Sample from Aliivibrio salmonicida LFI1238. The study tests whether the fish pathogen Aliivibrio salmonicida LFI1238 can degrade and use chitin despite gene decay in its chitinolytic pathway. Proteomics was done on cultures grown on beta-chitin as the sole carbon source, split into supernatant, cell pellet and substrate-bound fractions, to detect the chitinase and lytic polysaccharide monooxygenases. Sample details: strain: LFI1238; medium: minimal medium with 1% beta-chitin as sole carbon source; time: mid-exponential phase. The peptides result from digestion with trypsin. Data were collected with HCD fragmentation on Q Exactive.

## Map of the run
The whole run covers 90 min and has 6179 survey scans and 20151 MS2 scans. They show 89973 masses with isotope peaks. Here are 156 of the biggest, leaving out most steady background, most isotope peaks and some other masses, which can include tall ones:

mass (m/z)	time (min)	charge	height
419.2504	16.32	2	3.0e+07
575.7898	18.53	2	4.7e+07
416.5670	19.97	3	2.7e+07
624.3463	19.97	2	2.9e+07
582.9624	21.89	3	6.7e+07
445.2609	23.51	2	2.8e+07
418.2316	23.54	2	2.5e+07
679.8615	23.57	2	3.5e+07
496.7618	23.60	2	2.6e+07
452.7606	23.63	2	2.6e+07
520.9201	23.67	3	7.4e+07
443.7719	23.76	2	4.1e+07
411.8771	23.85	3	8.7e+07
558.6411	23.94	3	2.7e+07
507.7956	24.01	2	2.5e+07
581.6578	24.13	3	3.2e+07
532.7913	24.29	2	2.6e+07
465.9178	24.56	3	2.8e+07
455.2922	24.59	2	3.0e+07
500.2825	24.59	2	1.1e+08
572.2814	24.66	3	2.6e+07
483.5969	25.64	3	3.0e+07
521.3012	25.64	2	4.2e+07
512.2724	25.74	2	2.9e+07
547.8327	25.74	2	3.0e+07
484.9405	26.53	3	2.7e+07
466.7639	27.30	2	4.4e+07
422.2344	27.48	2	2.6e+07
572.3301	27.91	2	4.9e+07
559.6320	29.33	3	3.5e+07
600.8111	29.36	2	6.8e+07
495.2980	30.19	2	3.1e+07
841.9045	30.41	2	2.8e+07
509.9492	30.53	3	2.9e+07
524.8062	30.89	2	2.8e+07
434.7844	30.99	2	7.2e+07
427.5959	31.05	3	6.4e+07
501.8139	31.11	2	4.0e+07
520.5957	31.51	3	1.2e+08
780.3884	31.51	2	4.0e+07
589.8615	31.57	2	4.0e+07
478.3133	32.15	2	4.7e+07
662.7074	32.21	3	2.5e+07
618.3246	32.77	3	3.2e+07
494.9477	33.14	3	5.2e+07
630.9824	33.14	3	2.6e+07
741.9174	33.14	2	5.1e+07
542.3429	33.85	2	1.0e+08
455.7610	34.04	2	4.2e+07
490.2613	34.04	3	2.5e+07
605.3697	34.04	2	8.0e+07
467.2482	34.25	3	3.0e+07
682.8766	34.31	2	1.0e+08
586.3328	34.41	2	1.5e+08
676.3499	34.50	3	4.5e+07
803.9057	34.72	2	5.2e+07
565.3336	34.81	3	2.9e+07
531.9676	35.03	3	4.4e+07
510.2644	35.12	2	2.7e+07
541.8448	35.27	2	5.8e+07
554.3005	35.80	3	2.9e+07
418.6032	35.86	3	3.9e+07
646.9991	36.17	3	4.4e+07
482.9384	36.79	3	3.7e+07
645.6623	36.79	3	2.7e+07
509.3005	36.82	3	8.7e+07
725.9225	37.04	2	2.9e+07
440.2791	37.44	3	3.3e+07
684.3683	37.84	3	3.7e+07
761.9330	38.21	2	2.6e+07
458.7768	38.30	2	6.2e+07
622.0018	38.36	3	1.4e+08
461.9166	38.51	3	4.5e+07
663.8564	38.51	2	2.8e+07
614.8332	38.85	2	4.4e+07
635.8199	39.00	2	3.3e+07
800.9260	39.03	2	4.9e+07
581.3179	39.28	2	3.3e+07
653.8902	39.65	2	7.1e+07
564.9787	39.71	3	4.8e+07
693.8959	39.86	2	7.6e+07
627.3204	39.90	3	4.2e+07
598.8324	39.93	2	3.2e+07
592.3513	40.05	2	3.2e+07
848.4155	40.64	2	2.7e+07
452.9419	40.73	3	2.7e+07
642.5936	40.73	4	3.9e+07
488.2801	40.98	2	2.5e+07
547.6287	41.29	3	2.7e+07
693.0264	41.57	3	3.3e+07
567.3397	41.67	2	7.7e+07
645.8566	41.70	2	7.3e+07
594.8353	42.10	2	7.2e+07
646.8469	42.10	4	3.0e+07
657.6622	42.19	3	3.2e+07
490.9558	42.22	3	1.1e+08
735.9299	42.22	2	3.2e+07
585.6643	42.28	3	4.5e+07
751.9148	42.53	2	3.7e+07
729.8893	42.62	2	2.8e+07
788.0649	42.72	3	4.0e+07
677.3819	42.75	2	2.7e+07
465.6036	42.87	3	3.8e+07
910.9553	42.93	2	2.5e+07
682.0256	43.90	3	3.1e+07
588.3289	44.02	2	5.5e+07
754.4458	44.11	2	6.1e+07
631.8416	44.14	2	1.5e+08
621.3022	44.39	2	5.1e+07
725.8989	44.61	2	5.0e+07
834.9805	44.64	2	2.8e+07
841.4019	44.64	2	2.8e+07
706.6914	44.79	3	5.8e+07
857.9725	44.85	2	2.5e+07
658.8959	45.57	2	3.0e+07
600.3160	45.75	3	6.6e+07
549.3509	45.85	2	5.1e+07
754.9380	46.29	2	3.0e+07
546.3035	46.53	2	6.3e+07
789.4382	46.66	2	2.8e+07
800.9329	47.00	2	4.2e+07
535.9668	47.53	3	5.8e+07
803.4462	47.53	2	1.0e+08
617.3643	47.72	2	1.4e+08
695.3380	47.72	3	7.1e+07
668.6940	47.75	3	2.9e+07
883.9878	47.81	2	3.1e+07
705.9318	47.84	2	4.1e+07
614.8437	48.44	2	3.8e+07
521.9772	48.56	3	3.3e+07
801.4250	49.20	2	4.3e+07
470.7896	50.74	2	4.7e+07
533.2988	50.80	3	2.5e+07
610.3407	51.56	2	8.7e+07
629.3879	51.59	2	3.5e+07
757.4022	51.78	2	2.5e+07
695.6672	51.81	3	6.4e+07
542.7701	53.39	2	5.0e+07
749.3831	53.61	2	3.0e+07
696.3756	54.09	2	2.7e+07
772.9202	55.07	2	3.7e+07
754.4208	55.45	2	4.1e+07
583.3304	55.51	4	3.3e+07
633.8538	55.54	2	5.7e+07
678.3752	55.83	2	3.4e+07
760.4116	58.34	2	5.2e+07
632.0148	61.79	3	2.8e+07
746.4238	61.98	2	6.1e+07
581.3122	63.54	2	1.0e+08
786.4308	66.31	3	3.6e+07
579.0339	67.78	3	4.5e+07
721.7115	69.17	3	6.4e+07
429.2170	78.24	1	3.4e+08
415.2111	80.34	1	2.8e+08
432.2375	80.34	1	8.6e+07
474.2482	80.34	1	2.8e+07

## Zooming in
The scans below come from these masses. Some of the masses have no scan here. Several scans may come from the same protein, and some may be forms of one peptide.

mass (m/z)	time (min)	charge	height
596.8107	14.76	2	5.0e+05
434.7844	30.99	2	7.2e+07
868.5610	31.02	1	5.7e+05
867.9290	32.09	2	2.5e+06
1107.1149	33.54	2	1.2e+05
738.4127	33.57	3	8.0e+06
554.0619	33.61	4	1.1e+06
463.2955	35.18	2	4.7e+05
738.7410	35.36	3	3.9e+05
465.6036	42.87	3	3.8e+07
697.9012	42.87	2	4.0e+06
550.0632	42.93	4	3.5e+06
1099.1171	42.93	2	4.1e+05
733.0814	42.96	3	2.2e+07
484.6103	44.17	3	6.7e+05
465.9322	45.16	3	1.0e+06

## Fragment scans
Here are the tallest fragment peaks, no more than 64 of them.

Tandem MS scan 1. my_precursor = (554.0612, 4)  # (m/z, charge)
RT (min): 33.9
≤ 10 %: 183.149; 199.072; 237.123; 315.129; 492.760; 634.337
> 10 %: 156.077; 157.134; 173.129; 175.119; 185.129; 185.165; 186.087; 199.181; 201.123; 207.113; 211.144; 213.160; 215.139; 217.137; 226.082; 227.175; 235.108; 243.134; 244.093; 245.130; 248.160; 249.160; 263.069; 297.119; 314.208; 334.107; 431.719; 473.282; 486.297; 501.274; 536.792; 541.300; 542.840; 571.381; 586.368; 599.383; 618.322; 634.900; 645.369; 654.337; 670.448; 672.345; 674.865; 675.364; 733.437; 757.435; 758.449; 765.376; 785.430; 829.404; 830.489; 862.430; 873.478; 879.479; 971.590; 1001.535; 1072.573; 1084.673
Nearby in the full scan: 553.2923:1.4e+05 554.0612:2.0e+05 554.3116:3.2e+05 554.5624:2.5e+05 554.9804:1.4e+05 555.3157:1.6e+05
Hits: {"LLENAAADM[+15.9949]AIISGQKPLITK": "90%"}
Source protein: Large ribosomal subunit protein uL5 (rplE, B6EPT7)
What each peak is: 199.181 a2, 227.175 b2, 248.160 y2, 297.119 internal ENA-H2O, 314.208 internal IIS, 315.129 internal ENA, 334.107 internal ADM[+15.9949], 486.297 y9++, 541.300 b5, 542.840 y10++, 571.381 y5, 599.383 y11++, 634.900 y12++, 971.590 y9, 1084.673 y10

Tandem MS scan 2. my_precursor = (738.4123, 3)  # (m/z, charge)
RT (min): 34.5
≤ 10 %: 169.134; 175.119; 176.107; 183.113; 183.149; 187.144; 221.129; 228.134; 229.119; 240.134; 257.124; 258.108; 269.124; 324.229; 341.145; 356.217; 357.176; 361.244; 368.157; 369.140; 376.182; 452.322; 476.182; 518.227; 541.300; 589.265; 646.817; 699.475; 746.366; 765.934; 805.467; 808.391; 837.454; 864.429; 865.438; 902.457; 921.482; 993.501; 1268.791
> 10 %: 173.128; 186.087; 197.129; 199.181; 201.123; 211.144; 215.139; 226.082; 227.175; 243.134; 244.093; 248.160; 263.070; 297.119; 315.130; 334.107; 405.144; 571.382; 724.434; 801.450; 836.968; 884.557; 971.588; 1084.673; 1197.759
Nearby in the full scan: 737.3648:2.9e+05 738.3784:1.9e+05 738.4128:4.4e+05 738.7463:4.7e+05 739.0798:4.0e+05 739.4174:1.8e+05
The same neutral mass as scan 1, at another charge. The peaks in common include scan 1's b2, b5, y2, y5, y9 and y10.
Hits: {"LLENAAADM[+15.9949]AIISGQKPLITK": "99%"}
Source protein: Large ribosomal subunit protein uL5 (rplE, B6EPT7)
What each peak is: 173.128 internal IS-CO, 183.113 internal IS-H2O, 183.149 internal PL-CO, 186.087 internal NA, 187.144 internal IT-CO, 197.129 internal IT-H2O, 199.181 a2, 201.123 internal IS, 211.144 internal PL, 215.139 internal IT, 226.082 internal EN-H2O, 227.175 b2, 243.134 internal LE, 244.093 internal EN, 248.160 y2, 257.124 internal NAA, 258.108 internal AAD, 263.070 internal DM[+15.9949], 297.119 internal ENA-H2O, 315.130 internal ENA, 324.229 internal PLI, 334.107 internal ADM[+15.9949], 356.217 b3, 357.176 internal LEN, 361.244 y3, 405.144 internal AADM[+15.9949], 452.322 internal KPLI, 541.300 b5, 571.382 y5, 699.475 y6, 765.934 y14++, 801.450 y15++, 836.968 y16++, 884.557 y8, 971.588 y9, 1084.673 y10, 1197.759 y11, 1268.791 y12

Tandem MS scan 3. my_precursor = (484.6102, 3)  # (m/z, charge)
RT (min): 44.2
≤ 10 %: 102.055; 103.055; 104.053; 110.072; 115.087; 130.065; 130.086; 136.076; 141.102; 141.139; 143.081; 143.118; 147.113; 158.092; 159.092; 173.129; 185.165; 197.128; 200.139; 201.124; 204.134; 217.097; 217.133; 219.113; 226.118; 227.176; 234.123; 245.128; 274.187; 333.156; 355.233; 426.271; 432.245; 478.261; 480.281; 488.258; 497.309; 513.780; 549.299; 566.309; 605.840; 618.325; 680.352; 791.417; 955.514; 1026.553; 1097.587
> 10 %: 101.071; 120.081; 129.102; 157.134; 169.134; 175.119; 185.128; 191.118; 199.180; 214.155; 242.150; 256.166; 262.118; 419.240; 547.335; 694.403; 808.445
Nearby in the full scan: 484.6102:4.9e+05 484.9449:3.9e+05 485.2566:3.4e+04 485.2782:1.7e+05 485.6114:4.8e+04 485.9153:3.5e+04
Hits: {"[+57.0215]-ALLAAFNFPFRK": "65%"}
Source protein: Large ribosomal subunit protein uL5 (rplE, B6EPT7), if the peptide is right
What each peak is: 101.071 a1, 115.087 internal AA-CO, 120.081 Imm-F, 129.102 y1-H2O, 130.086 y1-NH3, 143.081 internal AA, 147.113 y1, 157.134 internal LA-CO, 185.128 internal LA, 191.118 internal AF-CO, 199.180 internal LL-CO, 214.155 a2, 217.133 y3-NH3++, 219.113 internal AF, 227.176 internal LL, 234.123 internal FN-CO, 242.150 b2, 245.128 internal FP, 256.166 internal LAA, 262.118 internal FN, 333.156 internal AFN, 355.233 b3, 426.271 b4, 478.261 y7++, 497.309 b5, 513.780 y8++, 547.335 y4, 549.299 y9++, 605.840 y10++, 694.403 y5, 791.417 y6-NH3, 808.445 y6, 955.514 y7, 1026.553 y8, 1097.587 y9

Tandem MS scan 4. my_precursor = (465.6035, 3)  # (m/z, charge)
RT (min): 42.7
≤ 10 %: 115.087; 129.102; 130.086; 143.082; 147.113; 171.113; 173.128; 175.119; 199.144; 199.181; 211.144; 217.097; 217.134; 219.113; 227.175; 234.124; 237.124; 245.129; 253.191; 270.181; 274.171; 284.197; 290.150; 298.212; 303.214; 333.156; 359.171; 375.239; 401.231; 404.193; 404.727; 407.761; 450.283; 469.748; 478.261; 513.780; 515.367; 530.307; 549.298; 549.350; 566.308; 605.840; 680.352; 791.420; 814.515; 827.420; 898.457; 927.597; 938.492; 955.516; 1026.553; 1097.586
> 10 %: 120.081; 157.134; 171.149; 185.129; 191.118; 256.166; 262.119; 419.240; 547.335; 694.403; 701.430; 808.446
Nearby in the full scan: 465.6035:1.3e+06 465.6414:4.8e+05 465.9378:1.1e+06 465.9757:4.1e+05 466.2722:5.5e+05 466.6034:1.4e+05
Hits: {"ALLAAFNFPFRK": "99%"}
Source protein: Large ribosomal subunit protein uL5 (rplE, B6EPT7)
What each peak is: 115.087 internal AA-CO, 120.081 Imm-F, 129.102 y1-H2O, 130.086 y1-NH3, 143.082 internal AA, 147.113 y1, 157.134 a2, 185.129 b2, 191.118 internal AF-CO, 199.181 internal LL-CO, 217.134 y3-NH3++, 219.113 internal AF, 227.175 internal LL, 234.124 internal FN-CO, 245.129 internal FP, 256.166 internal LAA, 262.119 internal FN, 274.171 y4++, 290.150 internal AAF, 298.212 b3, 303.214 y2, 333.156 internal AFN, 359.171 internal NFP, 401.231 internal PFR, 404.193 internal AAFN, 404.727 y6++, 450.283 y3, 469.748 y7-NH3++, 478.261 y7++, 513.780 y8++, 530.307 y4-NH3, 547.335 y4, 549.298 y9++, 605.840 y10++, 694.403 y5, 791.420 y6-NH3, 808.446 y6, 938.492 y7-NH3, 955.516 y7, 1026.553 y8, 1097.586 y9

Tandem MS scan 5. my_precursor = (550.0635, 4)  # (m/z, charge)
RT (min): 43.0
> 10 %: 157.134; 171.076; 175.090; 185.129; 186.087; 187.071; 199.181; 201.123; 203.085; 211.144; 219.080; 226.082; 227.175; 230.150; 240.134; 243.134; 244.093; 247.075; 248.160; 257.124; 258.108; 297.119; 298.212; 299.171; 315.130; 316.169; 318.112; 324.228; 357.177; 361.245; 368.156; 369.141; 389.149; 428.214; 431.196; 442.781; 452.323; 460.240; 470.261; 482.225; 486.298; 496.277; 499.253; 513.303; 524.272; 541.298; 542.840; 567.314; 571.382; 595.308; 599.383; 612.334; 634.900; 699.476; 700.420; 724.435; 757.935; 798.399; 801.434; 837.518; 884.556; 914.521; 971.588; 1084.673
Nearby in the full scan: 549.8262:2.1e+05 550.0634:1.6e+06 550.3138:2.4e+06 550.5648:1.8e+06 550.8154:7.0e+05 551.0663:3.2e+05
Compared with scan 2, this peptide measures about 15.99 Da lighter. The peaks in common include that scan's b5, y2, y3, y5, y6, y8, y9 and y10. Shifted by that mass, divided by the ion's charge: that scan's y14++ to 757.935.
Hits: {"LLENAAADMAIISGQKPLITK": "99%"}
Source protein: Large ribosomal subunit protein uL5 (rplE, B6EPT7)
What each peak is: 157.134 internal AI-CO, 175.090 internal MA-CO, 185.129 internal AI, 186.087 internal NA, 187.071 internal AD, 199.181 a2, 201.123 internal IS, 203.085 internal MA, 211.144 internal PL, 219.080 internal DM-CO, 226.082 internal EN-H2O, 227.175 b2, 230.150 y2-H2O, 243.134 internal LE, 244.093 internal EN, 247.075 internal DM, 248.160 y2, 257.124 internal NAA, 258.108 internal AAD, 297.119 internal ENA-H2O, 298.212 internal AII, 315.130 internal ENA, 316.169 internal MAI, 318.112 internal ADM, 324.228 internal PLI, 357.177 internal LEN, 361.245 y3, 389.149 internal AADM, 428.214 internal LENA, 431.196 internal DMAI, 442.781 y8++, 452.323 internal KPLI, 470.261 b4, 486.298 y9++, 513.303 a5, 524.272 b5-NH3, 541.298 b5, 542.840 y10++, 571.382 y5, 595.308 b6-NH3, 599.383 y11++, 612.334 b6, 634.900 y12++, 699.476 y6, 700.420 y13++, 757.935 y14++, 798.399 b8, 884.556 y8, 971.588 y9, 1084.673 y10

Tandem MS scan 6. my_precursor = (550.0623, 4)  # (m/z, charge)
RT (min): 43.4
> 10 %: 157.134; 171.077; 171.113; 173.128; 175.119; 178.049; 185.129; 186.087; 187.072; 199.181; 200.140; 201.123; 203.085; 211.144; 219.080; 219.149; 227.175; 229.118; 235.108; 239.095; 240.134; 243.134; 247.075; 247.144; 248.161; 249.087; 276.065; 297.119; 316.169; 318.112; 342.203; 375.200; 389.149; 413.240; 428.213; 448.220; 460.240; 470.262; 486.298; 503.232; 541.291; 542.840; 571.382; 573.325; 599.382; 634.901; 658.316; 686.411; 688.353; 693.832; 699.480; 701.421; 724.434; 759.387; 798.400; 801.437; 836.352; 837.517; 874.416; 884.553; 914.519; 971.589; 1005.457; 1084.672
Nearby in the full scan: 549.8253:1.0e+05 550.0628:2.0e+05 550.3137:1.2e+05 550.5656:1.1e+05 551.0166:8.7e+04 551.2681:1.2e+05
The same precursor as scan 5 and at about the same time. Recurring here: that scan's y6, y8, y9, y9++, y10, y10++, y11++ and y12++.
Hits: {"LLENAAADMAIISGQKPLITK": "99%"}
Source protein: Large ribosomal subunit protein uL5 (rplE, B6EPT7)
What each peak is: 199.181 a2, 227.175 b2, 248.161 y2, 316.169 internal MAI, 318.112 internal ADM, 389.149 internal AADM, 428.213 internal LENA, 470.262 b4, 486.298 y9++, 542.840 y10++, 571.382 y5, 599.382 y11++, 634.901 y12++, 699.480 y6, 798.400 b8, 884.553 y8, 971.589 y9, 1084.672 y10

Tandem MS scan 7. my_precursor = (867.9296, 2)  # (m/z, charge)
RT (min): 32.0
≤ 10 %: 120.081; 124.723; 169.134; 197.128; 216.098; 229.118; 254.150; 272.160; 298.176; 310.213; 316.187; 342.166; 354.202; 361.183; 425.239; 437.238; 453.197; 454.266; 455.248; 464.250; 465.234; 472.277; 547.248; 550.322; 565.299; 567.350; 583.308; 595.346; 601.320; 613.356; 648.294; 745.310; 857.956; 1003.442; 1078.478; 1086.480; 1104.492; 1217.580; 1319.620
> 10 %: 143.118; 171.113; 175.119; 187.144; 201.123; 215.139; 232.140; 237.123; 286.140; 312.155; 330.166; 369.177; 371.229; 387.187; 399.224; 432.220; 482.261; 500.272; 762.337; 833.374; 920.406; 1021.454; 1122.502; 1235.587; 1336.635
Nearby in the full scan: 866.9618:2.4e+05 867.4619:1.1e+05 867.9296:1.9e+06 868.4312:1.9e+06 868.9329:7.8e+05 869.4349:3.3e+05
Hits: {"GLDITITTSANTDAEGR": "99%"}
Source protein: Large ribosomal subunit protein uL5 (rplE, B6EPT7)
What each peak is: 143.118 a2, 171.113 b2, 175.119 y1, 187.144 internal IT-CO, 197.128 internal IT-H2O, 201.123 internal LD-CO, 215.139 internal IT, 216.098 internal NT, 229.118 internal LD, 232.140 y2, 286.140 b3, 298.176 internal TIT-H2O, 312.155 internal DIT-H2O, 316.187 internal TIT, 330.166 internal DIT, 361.183 y3, 371.229 a4, 399.224 b4, 432.220 y4, 472.277 a5, 482.261 b5-H2O, 500.272 b5, 547.248 y5, 595.346 b6-H2O, 613.356 b6, 648.294 y6, 745.310 y7-NH3, 762.337 y7, 833.374 y8, 920.406 y9, 1003.442 y10-H2O, 1021.454 y10, 1104.492 y11-H2O, 1122.502 y11, 1217.580 y12-H2O, 1235.587 y12, 1336.635 y13

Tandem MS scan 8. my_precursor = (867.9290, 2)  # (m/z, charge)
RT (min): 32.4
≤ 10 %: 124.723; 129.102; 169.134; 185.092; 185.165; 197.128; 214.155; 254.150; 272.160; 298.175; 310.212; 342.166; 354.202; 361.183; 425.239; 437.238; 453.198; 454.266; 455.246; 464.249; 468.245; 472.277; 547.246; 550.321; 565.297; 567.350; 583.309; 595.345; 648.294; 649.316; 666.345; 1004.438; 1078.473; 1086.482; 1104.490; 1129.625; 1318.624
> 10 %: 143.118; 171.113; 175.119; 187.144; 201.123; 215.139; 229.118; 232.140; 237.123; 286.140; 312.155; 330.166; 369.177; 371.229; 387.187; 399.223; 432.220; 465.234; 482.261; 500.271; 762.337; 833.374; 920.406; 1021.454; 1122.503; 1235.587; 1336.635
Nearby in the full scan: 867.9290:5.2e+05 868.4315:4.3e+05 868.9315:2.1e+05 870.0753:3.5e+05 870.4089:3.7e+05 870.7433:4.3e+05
Same precursor as scan 7 and at about the same time. The peaks in common include that scan's y6, y7, y8, y9, y10, y11, y12 and y13.
Hits: {"GLDITITTSANTDAEGR": "99%"}
Source protein: Large ribosomal subunit protein uL5 (rplE, B6EPT7)
What each peak is: 143.118 a2, 171.113 b2, 175.119 y1, 187.144 internal IT-CO, 197.128 internal IT-H2O, 201.123 internal LD-CO, 215.139 internal IT, 229.118 internal LD, 232.140 y2, 286.140 b3, 312.155 internal DIT-H2O, 330.166 internal DIT, 361.183 y3, 371.229 a4, 399.223 b4, 432.220 y4, 472.277 a5, 482.261 b5-H2O, 500.271 b5, 547.246 y5, 595.345 b6-H2O, 648.294 y6, 762.337 y7, 833.374 y8, 920.406 y9, 1021.454 y10, 1104.490 y11-H2O, 1122.503 y11, 1235.587 y12, 1318.624 y13-H2O, 1336.635 y13

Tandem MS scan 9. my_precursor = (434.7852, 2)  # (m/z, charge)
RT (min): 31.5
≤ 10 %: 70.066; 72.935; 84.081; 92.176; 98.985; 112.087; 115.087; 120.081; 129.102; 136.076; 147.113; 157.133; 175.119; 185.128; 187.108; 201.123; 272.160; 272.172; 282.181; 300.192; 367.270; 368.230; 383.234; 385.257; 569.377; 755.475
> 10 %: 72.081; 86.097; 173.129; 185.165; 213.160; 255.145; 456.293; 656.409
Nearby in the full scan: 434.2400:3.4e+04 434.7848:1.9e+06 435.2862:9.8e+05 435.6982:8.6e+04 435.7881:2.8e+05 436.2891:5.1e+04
Hits: {"LVSIALPR": "99%"}
Source protein: Large ribosomal subunit protein uL5 (rplE, B6EPT7)
What each peak is: 70.066 Imm-P, 72.081 Imm-V, 86.097 Imm-L/I, 112.087 Imm-R-NH3, 157.133 internal IA-CO, 173.129 internal SI-CO, 175.119 y1, 185.128 internal IA, 185.165 a2, 187.108 internal VS, 201.123 internal SI, 213.160 b2, 255.145 y2-NH3, 272.160 internal SIA, 272.172 y2, 282.181 b3-H2O, 300.192 b3, 368.230 y3-NH3, 385.257 y3, 456.293 y4, 569.377 y5, 656.409 y6, 755.475 y7

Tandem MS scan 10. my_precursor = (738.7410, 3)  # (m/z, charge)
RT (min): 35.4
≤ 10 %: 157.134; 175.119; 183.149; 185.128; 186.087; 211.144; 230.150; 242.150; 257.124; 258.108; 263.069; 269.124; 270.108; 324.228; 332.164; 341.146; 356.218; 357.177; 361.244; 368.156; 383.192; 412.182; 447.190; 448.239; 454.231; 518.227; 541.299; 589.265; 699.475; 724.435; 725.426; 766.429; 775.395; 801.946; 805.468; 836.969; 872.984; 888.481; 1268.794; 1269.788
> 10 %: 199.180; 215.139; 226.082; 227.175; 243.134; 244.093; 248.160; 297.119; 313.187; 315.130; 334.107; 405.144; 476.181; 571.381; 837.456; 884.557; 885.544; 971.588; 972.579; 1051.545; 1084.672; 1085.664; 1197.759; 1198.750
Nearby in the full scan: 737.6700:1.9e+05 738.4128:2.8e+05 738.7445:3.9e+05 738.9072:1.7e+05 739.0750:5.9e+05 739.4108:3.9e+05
Compared with scan 1, this peptide measures about 0.99 Da heavier. The peaks in common include scan 1's b2, b5, y2 and y5. Shifted by that mass: that scan's y9 to 972.579, y10 to 1085.664.
Hits: {"LLENAAADM[+15.9949]AIISGQ[+0.9840]KPLITK": "90%"}
Source protein: Large ribosomal subunit protein uL5 (rplE, B6EPT7)
What each peak is: 157.134 internal AI-CO, 183.149 internal PL-CO, 185.128 internal AI, 186.087 internal NA, 199.180 a2, 211.144 internal PL, 215.139 internal IT, 226.082 internal EN-H2O, 227.175 b2, 230.150 y2-H2O, 243.134 internal LE, 244.093 internal EN, 248.160 y2, 257.124 internal NAA, 258.108 internal AAD, 263.069 internal DM[+15.9949], 297.119 internal ENA-H2O, 315.130 internal ENA, 324.228 internal PLI, 332.164 internal M[+15.9949]AI, 334.107 internal ADM[+15.9949], 356.218 b3, 357.177 internal LEN, 361.244 y3, 405.144 internal AADM[+15.9949], 447.190 internal DM[+15.9949]AI, 541.299 b5, 571.381 y5, 699.475 y6, 766.429 y14++, 801.946 y15++, 805.468 y16-CH4SO++, 837.456 y16++, 872.984 y17++, 885.544 y8, 972.579 y9, 1085.664 y10, 1198.750 y11, 1269.788 y12

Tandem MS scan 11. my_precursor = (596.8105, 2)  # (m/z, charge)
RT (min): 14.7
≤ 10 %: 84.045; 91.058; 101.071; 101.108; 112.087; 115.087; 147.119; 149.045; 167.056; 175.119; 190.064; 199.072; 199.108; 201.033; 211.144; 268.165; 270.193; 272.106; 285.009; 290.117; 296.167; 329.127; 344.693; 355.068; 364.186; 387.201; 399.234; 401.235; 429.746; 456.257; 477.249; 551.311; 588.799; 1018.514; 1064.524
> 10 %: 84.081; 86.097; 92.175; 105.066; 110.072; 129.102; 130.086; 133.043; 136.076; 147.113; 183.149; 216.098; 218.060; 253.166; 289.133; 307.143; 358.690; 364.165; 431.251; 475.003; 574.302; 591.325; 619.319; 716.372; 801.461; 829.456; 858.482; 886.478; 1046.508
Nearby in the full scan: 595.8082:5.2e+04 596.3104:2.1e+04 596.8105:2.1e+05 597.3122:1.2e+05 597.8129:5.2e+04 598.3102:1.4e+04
Hits: {"IREGYPIGC[+57.0215]K": "99%"}
Source protein: Large ribosomal subunit protein uL5 (rplE, B6EPT7)
What each peak is: 84.045 Imm-E-H2O, 84.081 Imm-K-NH3, 86.097 Imm-L/I, 101.108 Imm-K, 112.087 Imm-R-NH3, 129.102 y1-H2O, 130.086 y1-NH3, 133.043 Imm-C(cam), 136.076 Imm-Y, 147.113 y1, 183.149 internal PI-CO, 190.064 internal GC[+57.0215]-CO, 211.144 internal PI, 218.060 internal GC[+57.0215], 253.166 b2-NH3, 268.165 internal PIG, 270.193 b2, 289.133 y2-H2O, 290.117 y2-NH3, 307.143 y2, 358.690 b6++, 364.165 y3, 399.234 b3, 456.257 b4, 477.249 y4, 574.302 y5, 591.325 a5, 619.319 b5, 716.372 b6, 801.461 a7, 829.456 b7, 858.482 a8, 886.478 b8, 1018.514 a9, 1046.508 b9

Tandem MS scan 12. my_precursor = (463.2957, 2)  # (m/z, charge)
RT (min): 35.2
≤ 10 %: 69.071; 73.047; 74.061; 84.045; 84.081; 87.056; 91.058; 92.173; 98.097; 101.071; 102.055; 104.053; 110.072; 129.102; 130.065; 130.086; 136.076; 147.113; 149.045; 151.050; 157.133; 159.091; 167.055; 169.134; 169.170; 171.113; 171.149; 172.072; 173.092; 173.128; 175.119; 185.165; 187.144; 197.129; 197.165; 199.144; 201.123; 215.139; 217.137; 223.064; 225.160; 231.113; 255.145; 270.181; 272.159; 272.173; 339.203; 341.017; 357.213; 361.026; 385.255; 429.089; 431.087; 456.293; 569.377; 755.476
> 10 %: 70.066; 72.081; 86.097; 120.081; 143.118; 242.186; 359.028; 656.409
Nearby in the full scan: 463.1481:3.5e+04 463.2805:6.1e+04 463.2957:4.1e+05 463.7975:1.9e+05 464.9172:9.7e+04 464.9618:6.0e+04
Relative to scan 9, the neutral mass is about 57.02 Da heavier. The peaks in common include scan 9's y1, y2, y3, y4, y5, y6 and y7. Shifted by that mass: that scan's b2 to 270.181, b3 to 357.213.
Hits: {"[+57.0215]-LVSIALPR": "90%"}
Source protein: Large ribosomal subunit protein uL5 (rplE, B6EPT7)
What each peak is: 70.066 Imm-P, 72.081 Imm-V, 86.097 Imm-L/I, 143.118 a1, 171.113 b1, 173.128 internal SI-CO, 175.119 y1, 201.123 internal SI, 242.186 a2, 255.145 y2-NH3, 270.181 b2, 272.159 internal SIA, 272.173 y2, 339.203 b3-H2O, 357.213 b3, 385.255 y3, 456.293 y4, 569.377 y5, 656.409 y6, 755.476 y7

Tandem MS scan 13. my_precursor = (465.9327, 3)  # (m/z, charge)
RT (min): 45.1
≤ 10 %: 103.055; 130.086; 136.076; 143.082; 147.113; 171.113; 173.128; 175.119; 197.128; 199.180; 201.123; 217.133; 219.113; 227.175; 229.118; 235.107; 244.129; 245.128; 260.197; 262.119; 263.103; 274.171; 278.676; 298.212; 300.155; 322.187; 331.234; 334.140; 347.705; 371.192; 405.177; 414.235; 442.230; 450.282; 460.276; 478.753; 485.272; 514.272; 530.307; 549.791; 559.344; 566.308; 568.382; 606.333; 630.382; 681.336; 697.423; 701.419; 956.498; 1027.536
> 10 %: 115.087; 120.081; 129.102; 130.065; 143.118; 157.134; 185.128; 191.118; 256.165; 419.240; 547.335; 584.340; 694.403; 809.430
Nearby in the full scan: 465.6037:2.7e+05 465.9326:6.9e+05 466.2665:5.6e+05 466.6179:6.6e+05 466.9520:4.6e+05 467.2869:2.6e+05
Compared with scan 4, the neutral mass is about 0.99 Da heavier. The peaks in common include that scan's b2, b3, y1, y3, y4, y4++ and y5. Moved by the same mass, divided by the ion's charge: that scan's y6 to 809.430, y7 to 956.498, y7++ to 478.753, y8 to 1027.536, y8++ to 514.272.
Hits: {"ALLAAFN[+0.9840]FPFRK": "99%"}
Source protein: Large ribosomal subunit protein uL5 (rplE, B6EPT7)
What each peak is: 115.087 internal AA-CO, 120.081 Imm-F, 129.102 y1-H2O, 130.086 y1-NH3, 143.082 internal AA, 147.113 y1, 157.134 a2, 185.128 b2, 191.118 internal AF-CO, 199.180 internal LL-CO, 217.133 y3-NH3++, 219.113 internal AF, 227.175 internal LL, 235.107 internal FN[+0.9840]-CO, 245.128 internal FP, 256.165 internal LAA, 263.103 internal FN[+0.9840], 274.171 y4++, 298.212 b3, 334.140 internal AFN[+0.9840], 347.705 y5++, 405.177 internal AAFN[+0.9840], 450.282 y3, 478.753 y7++, 514.272 y8++, 530.307 y4-NH3, 547.335 y4, 549.791 y9++, 606.333 y10++, 694.403 y5, 809.430 y6, 956.498 y7, 1027.536 y8

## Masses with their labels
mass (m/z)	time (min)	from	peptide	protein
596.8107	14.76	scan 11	IREGYPIGC[+57.0215]K	rplE
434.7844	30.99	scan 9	LVSIALPR	rplE
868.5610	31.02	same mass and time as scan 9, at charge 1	LVSIALPR	rplE
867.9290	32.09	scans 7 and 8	GLDITITTSANTDAEGR	rplE
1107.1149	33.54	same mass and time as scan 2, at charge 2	LLENAAADM[+15.9949]AIISGQKPLITK	rplE
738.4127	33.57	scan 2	LLENAAADM[+15.9949]AIISGQKPLITK	rplE
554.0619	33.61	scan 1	LLENAAADM[+15.9949]AIISGQKPLITK	rplE
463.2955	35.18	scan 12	[+57.0215]-LVSIALPR	rplE
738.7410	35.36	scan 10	LLENAAADM[+15.9949]AIISGQ[+0.9840]KPLITK	rplE
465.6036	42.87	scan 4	ALLAAFNFPFRK	rplE
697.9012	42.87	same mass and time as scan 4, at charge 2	ALLAAFNFPFRK	rplE
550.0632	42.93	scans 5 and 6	LLENAAADMAIISGQKPLITK	rplE
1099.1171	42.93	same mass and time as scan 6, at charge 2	LLENAAADMAIISGQKPLITK	rplE
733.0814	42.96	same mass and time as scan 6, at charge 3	LLENAAADMAIISGQKPLITK	rplE
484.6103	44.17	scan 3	[+57.0215]-ALLAAFNFPFRK (uncertain)	rplE, if the peptide is right
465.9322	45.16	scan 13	ALLAAFN[+0.9840]FPFRK	rplE

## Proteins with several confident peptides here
- Scans 1, 2, 4, 5, 6, 7, 8, 9, 10, 11, 12 and 13: 5 peptides of Large ribosomal subunit protein uL5 (rplE, B6EPT7). These scans cover residues 49-69, 79-88, 103-110 and 151-179 of its 179 residues. Scan 3 may belong here too.